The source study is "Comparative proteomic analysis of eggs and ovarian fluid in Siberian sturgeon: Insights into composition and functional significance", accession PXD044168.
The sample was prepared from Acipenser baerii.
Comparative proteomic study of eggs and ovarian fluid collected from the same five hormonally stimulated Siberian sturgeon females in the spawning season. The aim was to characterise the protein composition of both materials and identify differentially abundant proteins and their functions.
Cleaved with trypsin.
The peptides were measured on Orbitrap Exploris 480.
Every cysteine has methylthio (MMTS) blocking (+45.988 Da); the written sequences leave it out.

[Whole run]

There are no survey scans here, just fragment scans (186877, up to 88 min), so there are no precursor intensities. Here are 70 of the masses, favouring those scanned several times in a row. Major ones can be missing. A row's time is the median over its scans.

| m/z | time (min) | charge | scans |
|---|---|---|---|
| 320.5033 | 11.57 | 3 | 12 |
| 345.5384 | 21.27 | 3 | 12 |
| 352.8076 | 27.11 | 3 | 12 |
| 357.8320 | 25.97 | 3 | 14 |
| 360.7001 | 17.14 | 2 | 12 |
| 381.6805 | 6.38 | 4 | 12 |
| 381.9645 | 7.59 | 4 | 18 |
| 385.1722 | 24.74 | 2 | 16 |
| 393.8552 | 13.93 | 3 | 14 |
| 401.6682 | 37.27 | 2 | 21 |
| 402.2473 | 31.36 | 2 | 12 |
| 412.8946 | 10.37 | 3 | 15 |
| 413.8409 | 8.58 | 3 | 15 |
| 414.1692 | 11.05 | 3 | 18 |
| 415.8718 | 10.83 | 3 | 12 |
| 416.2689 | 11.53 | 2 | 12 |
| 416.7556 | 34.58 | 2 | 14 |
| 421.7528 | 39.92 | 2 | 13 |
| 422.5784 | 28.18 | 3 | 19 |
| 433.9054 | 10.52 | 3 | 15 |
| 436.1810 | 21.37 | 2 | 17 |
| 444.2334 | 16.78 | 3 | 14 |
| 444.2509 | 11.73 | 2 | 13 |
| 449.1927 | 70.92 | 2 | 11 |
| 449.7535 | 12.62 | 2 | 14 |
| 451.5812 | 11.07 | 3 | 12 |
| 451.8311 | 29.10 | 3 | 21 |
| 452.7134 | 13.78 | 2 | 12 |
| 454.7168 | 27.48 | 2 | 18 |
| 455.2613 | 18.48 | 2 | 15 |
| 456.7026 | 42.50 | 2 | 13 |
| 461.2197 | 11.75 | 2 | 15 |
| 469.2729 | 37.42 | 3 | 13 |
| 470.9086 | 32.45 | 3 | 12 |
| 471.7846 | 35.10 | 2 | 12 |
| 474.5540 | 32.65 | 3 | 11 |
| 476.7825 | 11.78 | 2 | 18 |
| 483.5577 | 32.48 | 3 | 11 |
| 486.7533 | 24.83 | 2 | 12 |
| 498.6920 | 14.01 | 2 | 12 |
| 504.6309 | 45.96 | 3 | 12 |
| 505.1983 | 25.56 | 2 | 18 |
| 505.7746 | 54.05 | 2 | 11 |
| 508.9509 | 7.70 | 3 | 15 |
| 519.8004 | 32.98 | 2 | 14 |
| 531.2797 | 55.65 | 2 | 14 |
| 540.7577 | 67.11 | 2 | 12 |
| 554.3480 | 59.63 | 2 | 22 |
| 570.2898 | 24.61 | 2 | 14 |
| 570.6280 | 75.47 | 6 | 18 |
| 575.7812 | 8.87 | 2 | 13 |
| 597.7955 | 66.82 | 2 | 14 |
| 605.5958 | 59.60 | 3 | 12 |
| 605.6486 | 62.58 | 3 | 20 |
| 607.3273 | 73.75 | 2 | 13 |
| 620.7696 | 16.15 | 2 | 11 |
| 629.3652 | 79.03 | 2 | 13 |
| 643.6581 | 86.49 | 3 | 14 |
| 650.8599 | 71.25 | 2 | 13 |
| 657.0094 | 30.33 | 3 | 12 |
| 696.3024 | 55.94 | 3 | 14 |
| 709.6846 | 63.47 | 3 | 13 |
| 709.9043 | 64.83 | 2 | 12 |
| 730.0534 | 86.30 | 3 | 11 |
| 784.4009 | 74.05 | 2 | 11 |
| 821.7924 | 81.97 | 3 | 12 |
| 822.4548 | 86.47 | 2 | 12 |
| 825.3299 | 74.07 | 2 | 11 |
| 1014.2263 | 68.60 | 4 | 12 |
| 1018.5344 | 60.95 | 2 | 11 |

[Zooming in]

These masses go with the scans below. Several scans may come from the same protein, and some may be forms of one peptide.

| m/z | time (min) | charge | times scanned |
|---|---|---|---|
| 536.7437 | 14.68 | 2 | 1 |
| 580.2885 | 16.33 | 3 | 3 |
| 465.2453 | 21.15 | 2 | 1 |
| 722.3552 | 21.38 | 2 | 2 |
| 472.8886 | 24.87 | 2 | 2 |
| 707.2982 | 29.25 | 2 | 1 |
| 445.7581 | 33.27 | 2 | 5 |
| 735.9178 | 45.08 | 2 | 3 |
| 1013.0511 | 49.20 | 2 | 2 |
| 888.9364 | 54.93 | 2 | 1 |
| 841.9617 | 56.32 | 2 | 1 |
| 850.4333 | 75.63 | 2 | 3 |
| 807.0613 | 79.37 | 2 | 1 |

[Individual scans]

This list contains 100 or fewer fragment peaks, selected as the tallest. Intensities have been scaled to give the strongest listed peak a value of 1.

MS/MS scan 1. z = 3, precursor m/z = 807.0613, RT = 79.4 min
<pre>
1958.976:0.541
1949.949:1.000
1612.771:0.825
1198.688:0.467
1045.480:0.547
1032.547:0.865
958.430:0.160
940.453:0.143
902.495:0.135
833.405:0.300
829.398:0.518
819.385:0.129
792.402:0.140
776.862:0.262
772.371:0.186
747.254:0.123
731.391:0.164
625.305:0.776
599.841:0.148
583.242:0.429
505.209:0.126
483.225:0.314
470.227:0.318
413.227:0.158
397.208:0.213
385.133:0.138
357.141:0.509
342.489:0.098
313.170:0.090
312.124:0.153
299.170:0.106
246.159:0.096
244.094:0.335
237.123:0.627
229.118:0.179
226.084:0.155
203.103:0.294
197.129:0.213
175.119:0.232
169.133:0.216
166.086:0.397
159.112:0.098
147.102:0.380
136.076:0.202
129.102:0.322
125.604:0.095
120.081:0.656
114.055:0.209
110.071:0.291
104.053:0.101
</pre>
Likeliest peptide: [+42.0106]-AENLANVLHEQLSEGFPDTHR
Match probability: 0.99
Protein: Presenilin (EOD39_11356, A0A662YS37, Acipenser ruthenus)
Annotation: H immonium 110.071, b1 114.055, F immonium 120.081, y1 175.119, EN-H2O internal 226.084, EN internal 244.094, NLA internal 299.170, b3 357.141, y3 413.227, b4 470.227, y5 625.305, y6 772.371, y13 2+ 776.862, y7 829.398, y14 2+ 833.405, y8 958.430, y9 1045.480, y17 1949.949

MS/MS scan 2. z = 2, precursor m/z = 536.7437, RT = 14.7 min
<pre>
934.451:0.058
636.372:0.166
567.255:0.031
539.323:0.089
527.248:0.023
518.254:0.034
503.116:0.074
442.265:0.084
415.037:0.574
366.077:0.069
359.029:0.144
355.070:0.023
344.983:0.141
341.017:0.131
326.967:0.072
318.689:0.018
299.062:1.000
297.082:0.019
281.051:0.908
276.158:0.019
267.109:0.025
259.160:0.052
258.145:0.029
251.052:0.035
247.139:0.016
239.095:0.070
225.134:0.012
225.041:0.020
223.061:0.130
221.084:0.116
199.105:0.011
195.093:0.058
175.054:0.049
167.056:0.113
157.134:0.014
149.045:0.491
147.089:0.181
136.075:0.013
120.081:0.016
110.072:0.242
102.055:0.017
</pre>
Likeliest peptide: TCDAPPPPTK
Match probability: 0.90
Protein: Zona pellucida sperm-binding protein 3 receptor-like (C4BPA, A0AAD8CEA5, Acipenser oxyrinchus)
Annotation: b2 251.052, y6 2+ 318.689, b3 366.077, y4 442.265, y5 539.323, y6 636.372

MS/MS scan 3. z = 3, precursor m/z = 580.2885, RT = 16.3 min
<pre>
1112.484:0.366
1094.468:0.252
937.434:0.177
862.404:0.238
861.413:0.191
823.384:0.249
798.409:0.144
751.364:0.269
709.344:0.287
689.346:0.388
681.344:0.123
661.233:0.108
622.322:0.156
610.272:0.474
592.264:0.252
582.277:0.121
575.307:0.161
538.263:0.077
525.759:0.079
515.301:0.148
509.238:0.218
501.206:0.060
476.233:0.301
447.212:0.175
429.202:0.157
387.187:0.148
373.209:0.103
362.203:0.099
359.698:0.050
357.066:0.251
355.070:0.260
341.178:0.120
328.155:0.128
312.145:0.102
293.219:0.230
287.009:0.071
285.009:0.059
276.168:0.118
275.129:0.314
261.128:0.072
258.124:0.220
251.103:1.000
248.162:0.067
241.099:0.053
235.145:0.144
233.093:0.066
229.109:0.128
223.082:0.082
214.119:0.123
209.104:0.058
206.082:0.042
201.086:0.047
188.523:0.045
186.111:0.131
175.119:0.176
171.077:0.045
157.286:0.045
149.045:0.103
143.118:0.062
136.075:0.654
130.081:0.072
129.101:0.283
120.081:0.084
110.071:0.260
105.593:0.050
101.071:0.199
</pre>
Likeliest peptide: HHATYVNNLNVAEEK
Match probability: 0.99
Protein: Superoxide dismutase (A0A2S0UVP3, Acipenser ruthenus)
Annotation: H immonium 110.071, y1-H2O 129.101, Y immonium 136.075, b2 275.129, b3-H2O 328.155, y3-H2O 387.187, b4-H2O 429.202, b4 447.212, y4 476.233, b9 2+ 525.759, y5 575.307, a5 582.277, b5-H2O 592.264, b5 610.272, a6 681.344, y6 689.346, b6 709.344, b7 823.384, b8 937.434

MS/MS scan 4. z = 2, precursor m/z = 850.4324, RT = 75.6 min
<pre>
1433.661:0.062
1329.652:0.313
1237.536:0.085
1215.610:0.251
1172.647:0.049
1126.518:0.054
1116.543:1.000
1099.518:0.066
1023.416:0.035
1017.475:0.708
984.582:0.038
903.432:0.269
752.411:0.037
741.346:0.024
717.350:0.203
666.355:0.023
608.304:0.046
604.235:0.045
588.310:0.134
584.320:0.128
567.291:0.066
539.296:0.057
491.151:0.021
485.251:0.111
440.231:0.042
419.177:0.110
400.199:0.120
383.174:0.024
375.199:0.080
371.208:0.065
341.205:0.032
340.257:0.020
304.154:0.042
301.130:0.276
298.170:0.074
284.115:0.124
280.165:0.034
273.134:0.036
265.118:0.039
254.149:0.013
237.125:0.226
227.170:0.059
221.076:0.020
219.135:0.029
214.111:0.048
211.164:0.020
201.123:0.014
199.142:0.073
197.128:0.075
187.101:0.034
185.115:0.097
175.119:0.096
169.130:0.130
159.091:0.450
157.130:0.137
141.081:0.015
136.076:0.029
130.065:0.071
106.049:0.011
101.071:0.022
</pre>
Likeliest peptide: AIWNVVNWENVAER
Match probability: 0.99
Protein: Superoxide dismutase (A0A2S0UVP3, Acipenser ruthenus)
Annotation: W immonium 159.091, y1 175.119, WN-CO internal 273.134, WN internal 301.130, b3 371.208, y3 375.199, WNV internal 400.199, b4 485.251, b5-NH3 567.291, b5 584.320, y5 588.310, y10 2+ 608.304, b6-NH3 666.355, y6 717.350, y7 903.432, y8 1017.475, y9-NH3 1099.518, y9 1116.543, y10 1215.610, y11 1329.652

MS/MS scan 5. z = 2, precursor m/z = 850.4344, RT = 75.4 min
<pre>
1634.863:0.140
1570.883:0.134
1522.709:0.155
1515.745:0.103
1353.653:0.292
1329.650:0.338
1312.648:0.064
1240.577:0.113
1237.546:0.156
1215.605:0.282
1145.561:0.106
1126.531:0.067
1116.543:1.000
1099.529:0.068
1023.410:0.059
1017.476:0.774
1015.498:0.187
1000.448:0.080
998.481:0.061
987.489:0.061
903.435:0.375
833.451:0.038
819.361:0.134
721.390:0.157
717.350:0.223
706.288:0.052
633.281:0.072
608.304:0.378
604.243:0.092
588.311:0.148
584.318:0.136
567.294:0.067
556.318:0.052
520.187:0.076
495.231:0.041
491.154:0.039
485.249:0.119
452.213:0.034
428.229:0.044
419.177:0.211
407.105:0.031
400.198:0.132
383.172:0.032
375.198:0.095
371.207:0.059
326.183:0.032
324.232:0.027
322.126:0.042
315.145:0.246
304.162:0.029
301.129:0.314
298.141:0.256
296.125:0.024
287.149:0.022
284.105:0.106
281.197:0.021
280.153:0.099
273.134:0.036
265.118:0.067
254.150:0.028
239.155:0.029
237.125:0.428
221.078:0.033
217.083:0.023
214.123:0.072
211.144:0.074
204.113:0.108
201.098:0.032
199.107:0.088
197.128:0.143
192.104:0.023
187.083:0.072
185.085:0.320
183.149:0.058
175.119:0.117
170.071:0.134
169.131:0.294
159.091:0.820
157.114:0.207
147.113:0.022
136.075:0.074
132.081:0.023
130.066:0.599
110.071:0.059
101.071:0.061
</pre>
Same precursor as scan 4 and at about the same time. The peaks in common include that scan's y5, y6, y7, y8, y9, y10, y10 2+ and y11.
Likeliest peptide: AIWNVVNWENVAER
Match probability: 0.99
Protein: Superoxide dismutase (A0A2S0UVP3, Acipenser ruthenus)
Annotation: W immonium 159.091, y1 175.119, WN-CO internal 273.134, WN internal 301.129, y2 304.162, b3 371.207, y3 375.198, WNV internal 400.198, y7 2+ 452.213, b4 485.249, b5-NH3 567.294, b5 584.318, y5 588.311, y10 2+ 608.304, y6 717.350, y7 903.435, y8-NH3 1000.448, y8 1017.476, y9-NH3 1099.529, y9 1116.543, y10 1215.605, y11 1329.650, y12 1515.745

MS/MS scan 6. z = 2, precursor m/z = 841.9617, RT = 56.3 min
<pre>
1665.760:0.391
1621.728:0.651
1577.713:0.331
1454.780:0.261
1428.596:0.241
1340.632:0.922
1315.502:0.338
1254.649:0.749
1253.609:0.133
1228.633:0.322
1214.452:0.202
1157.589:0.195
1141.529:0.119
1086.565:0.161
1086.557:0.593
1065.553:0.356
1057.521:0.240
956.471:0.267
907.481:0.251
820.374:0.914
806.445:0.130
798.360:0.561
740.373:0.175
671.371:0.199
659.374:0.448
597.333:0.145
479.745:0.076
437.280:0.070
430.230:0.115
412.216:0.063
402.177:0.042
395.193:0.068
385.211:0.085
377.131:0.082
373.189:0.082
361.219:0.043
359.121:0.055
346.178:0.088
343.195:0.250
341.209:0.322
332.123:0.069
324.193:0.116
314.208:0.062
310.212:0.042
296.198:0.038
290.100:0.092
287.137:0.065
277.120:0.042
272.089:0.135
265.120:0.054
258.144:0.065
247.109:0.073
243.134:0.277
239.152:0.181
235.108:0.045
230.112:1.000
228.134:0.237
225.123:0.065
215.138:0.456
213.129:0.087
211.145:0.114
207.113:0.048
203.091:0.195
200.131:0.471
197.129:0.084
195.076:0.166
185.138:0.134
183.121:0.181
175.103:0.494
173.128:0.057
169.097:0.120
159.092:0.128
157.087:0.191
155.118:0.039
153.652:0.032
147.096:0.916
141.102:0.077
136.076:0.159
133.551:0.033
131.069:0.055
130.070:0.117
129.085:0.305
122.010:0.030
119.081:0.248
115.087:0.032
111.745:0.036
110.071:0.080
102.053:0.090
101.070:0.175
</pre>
Likeliest peptide: QVLLYSATFPTSVQK via the M+1 peak
Match probability: 0.50
Protein: RNA helicase (EOD39_16455, A0A444V5X9, Acipenser ruthenus), if the peptide is right
Annotation: a1 101.070, Y immonium 136.076, b2 228.134, y2-NH3 258.144, b3-NH3 324.193, b4-NH3 437.280, y6 659.374, y7 806.445, y8 907.481, y10 1065.553, y11 1228.633, y13 1454.780

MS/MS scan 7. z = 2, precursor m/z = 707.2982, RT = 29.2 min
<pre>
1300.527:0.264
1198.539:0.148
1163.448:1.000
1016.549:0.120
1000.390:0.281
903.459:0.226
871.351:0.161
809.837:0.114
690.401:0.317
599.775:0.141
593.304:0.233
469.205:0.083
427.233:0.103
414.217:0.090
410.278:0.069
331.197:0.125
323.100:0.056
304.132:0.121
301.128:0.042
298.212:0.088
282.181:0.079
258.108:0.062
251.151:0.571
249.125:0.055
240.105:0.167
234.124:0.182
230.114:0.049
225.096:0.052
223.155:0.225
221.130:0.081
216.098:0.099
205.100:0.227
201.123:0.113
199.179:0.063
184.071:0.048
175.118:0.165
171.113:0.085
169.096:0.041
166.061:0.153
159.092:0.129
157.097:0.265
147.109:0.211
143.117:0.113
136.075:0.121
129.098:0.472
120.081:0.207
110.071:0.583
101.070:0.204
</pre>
Likeliest peptide: LHYECEPGYTR
Match probability: 0.99
Protein: Zona pellucida sperm-binding protein 3 receptor-like (C4BPA, A0AAD8CEA5, Acipenser oxyrinchus)
Annotation: H immonium 110.071, Y immonium 136.075, y1 175.118, a2 223.155, b2 251.151, HY internal 301.128, b3 414.217, y5 593.304, y7 871.351, y8 1000.390, y9 1163.448, y10 1300.527

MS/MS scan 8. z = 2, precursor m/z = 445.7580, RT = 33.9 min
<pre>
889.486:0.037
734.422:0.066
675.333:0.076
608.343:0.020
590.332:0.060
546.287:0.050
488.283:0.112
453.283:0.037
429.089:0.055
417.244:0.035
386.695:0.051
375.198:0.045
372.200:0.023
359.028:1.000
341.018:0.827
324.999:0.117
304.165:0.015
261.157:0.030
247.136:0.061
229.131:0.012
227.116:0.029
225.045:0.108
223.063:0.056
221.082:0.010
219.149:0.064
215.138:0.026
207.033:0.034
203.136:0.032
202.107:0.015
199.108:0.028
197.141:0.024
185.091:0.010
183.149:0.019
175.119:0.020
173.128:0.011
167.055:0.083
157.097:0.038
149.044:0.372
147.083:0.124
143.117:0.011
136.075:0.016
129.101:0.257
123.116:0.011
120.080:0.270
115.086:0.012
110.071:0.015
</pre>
Likeliest peptide: GVFVLNNK
Match probability: 0.85
Annotation: F immonium 120.080, a2 129.101, b2 157.097, y2 261.157, b3 304.165, y3 375.198, y7 2+ 417.244, y4 488.283, y6 734.422

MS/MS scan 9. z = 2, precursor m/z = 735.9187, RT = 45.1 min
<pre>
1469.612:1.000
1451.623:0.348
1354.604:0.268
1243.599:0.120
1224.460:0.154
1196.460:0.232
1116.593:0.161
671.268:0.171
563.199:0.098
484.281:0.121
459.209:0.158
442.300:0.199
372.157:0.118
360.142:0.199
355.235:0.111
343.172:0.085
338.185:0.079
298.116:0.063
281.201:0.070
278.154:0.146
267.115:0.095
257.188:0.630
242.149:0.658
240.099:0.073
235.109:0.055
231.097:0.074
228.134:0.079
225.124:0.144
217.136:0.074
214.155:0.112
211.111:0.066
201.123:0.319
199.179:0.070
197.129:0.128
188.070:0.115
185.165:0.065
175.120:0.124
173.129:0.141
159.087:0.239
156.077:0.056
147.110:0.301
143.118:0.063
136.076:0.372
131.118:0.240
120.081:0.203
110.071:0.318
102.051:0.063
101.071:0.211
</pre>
Likeliest peptide: no peptide assigned

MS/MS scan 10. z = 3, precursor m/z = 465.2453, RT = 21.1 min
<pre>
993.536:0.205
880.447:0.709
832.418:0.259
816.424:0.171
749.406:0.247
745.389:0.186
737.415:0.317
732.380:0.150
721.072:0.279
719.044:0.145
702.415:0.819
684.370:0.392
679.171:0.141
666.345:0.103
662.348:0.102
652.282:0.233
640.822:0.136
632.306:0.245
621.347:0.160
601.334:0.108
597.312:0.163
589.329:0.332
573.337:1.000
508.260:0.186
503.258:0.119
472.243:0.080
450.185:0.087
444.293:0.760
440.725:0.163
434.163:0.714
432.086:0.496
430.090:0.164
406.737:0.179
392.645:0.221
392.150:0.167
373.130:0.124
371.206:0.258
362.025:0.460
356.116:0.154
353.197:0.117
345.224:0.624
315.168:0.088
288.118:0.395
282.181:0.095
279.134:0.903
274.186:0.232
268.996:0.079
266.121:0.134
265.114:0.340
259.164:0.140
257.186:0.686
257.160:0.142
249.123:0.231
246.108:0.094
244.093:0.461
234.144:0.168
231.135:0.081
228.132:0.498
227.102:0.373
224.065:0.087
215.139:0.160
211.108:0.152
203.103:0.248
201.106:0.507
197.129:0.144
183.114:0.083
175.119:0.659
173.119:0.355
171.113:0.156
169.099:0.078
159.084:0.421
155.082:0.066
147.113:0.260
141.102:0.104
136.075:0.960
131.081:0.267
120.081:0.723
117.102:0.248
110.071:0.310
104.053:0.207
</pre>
Likeliest peptide: ISAEIMQLHHSK
Match probability: 0.99
Protein: Superoxide dismutase (A0A2S0UVP3, Acipenser ruthenus)
Annotation: M immonium 104.053, H immonium 110.071, y1 147.113, b2-H2O 183.114, y2 234.144, y3-H2O 353.197, y3 371.206, y7 2+ 440.725, b9-H2O 2+ 503.258, y4 508.260, y10 2+ 597.312, y5 621.347, y11-NH3 2+ 632.306, y11 2+ 640.822, y6-NH3 732.380, y6 749.406, y7 880.447, y8 993.536

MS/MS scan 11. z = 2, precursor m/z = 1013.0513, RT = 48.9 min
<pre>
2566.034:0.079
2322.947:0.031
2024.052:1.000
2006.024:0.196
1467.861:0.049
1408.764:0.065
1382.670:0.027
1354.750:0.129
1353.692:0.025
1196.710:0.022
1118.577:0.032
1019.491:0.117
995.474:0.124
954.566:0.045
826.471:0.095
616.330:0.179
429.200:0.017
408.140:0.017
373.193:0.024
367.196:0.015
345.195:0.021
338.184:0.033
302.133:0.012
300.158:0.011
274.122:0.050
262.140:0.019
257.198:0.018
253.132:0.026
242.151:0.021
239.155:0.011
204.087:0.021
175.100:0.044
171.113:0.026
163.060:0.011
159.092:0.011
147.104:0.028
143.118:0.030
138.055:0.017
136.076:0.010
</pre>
Likeliest peptide: GIEEQLGTEIKPIPGSIDK via the M+1 peak
Match probability: 0.99
Protein: RNA helicase (EOD39_16455, A0A444V5X9, Acipenser ruthenus)
Annotation: a2 143.118, b2 171.113, y2 262.140, b3 300.158, b4 429.200, y6 616.330, y8 826.471, y9 954.566, y11 1196.710, y13 1354.750, b13 1408.764, y14 1467.861

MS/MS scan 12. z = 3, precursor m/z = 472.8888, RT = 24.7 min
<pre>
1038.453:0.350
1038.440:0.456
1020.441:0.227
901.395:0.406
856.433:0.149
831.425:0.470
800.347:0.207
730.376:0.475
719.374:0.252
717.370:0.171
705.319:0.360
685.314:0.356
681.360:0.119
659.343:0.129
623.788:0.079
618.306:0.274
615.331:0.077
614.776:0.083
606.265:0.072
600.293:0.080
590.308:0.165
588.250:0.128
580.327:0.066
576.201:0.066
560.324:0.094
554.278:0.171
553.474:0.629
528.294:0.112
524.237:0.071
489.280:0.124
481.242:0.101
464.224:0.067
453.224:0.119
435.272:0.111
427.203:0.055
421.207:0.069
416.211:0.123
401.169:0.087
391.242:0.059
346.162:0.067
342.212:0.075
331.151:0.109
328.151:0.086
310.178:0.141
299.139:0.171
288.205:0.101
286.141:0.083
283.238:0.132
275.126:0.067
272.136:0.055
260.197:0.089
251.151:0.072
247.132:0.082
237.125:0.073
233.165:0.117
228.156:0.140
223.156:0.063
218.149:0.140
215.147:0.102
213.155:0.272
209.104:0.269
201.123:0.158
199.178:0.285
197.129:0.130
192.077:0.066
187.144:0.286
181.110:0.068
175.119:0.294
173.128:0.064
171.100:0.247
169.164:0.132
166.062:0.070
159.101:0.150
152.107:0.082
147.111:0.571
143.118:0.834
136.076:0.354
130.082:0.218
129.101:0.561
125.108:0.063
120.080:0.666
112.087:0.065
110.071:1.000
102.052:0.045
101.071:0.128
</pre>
Likeliest peptide: AVAHHTDCTFIR
Match probability: 0.99
Protein: 26S protease regulatory subunit 8 (EOD39_9087, A0A662YVE8, Acipenser ruthenus)
Annotation: H immonium 110.071, R-NH3 immonium 112.087, F immonium 120.080, a2 143.118, y1 175.119, y2 288.205, AHH internal 346.162, y3 435.272, y9 2+ 588.250, y10-H2O 2+ 614.776, y10 2+ 623.788, y5 685.314, y6 800.347, y7 901.395, y8-H2O 1020.441, y8 1038.453

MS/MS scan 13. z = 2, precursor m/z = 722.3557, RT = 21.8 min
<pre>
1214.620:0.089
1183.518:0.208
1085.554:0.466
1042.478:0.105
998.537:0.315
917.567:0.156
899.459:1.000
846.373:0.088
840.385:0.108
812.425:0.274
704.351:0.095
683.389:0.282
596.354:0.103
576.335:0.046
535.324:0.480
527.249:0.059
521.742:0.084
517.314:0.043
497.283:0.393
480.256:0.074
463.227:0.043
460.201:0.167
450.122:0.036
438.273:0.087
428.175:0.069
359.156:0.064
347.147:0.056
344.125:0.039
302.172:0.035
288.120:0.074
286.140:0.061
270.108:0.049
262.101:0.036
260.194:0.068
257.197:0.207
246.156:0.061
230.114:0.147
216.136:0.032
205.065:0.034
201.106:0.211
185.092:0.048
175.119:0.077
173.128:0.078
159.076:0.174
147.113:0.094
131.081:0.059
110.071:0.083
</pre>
Likeliest peptide: SAAESVSESVPAGPR
Match probability: 0.99
Protein: ubiquitinyl hydrolase 1 (EOD39_14453, A0A662YLN8, Acipenser ruthenus)
Annotation: a2 131.081, b2 159.076, y1 175.119, b3 230.114, AES-H2O internal 270.108, AES internal 288.120, b4 359.156, b5-H2O 428.175, y5-NH3 480.256, y5 497.283, b6-H2O 527.249, y6 596.354, y7 683.389, y8 812.425, y9 899.459, y10 998.537, y11 1085.554

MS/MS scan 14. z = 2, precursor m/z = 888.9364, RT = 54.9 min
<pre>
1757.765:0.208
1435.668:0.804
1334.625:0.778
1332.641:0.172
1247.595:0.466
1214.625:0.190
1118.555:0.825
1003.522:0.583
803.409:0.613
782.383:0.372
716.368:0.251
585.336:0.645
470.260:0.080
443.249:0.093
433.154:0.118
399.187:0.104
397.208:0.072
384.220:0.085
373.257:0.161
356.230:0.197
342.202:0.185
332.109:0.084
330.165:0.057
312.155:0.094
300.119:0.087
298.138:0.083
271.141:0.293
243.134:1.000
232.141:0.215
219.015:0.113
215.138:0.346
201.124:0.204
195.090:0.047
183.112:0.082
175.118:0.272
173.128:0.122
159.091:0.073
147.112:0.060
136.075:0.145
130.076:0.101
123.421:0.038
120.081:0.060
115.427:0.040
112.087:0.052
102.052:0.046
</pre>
Likeliest peptide: LEVTSEDLSSMPDVVR
Match probability: 0.99
Protein: ubiquitinyl hydrolase 1 (EOD39_14453, A0A662YLN8, Acipenser ruthenus)
Annotation: R-NH3 immonium 112.087, VT-CO internal 173.128, y1 175.118, VT-H2O internal 183.112, VT internal 201.124, a2 215.138, b2 243.134, PDV internal 312.155, EVT internal 330.165, SED internal 332.109, b3 342.202, y3-NH3 356.230, y3 373.257, TSED internal 433.154, b4 443.249, y5 585.336, y6 716.368, y7 803.409, y9 1003.522, y10 1118.555, y11 1247.595, y12 1334.625, y13 1435.668

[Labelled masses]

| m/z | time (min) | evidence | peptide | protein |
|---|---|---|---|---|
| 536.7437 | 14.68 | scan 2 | TCDAPPPPTK | C4BPA |
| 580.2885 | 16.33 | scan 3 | HHATYVNNLNVAEEK | Superoxide dismutase (A0A2S0UVP3) |
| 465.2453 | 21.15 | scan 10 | ISAEIMQLHHSK | Superoxide dismutase (A0A2S0UVP3) |
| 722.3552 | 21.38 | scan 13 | SAAESVSESVPAGPR | ubiquitinyl hydrolase 1 (A0A662YLN8) |
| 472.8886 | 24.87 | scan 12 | AVAHHTDCTFIR | 26S protease regulatory subunit 8 (A0A662YVE8) |
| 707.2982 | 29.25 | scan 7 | LHYECEPGYTR | C4BPA |
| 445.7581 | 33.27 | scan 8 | GVFVLNNK | - |
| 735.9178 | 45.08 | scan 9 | unassigned | - |
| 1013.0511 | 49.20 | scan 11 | GIEEQLGTEIKPIPGSIDK via the M+1 peak | RNA helicase (A0A444V5X9) |
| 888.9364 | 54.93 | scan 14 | LEVTSEDLSSMPDVVR | ubiquitinyl hydrolase 1 (A0A662YLN8) |
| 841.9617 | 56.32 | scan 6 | QVLLYSATFPTSVQK via the M+1 peak (uncertain) | RNA helicase (A0A444V5X9), if the peptide is right |
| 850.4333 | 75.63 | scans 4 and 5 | AIWNVVNWENVAER | Superoxide dismutase (A0A2S0UVP3) |
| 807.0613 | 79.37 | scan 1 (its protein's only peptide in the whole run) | [+42.0106]-AENLANVLHEQLSEGFPDTHR | Presenilin (A0A662YS37) (rests on one peptide) |

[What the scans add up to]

- Scans 2 and 7: 2 peptides of Zona pellucida sperm-binding protein 3 receptor-like (C4BPA, A0AAD8CEA5, Acipenser oxyrinchus). These scans cover residues 267-276 and 413-423 of its 449 residues.
- Scans 3, 4, 5 and 10: 3 peptides of Superoxide dismutase (A0A2S0UVP3, Acipenser ruthenus). These scans cover residues 44-70 and 205-218 of its 224 residues.
- Scans 13 and 14: 2 peptides of ubiquitinyl hydrolase 1 (EOD39_14453, A0A662YLN8, Acipenser ruthenus). These scans cover residues 128-143 and 588-602 of its 667 residues.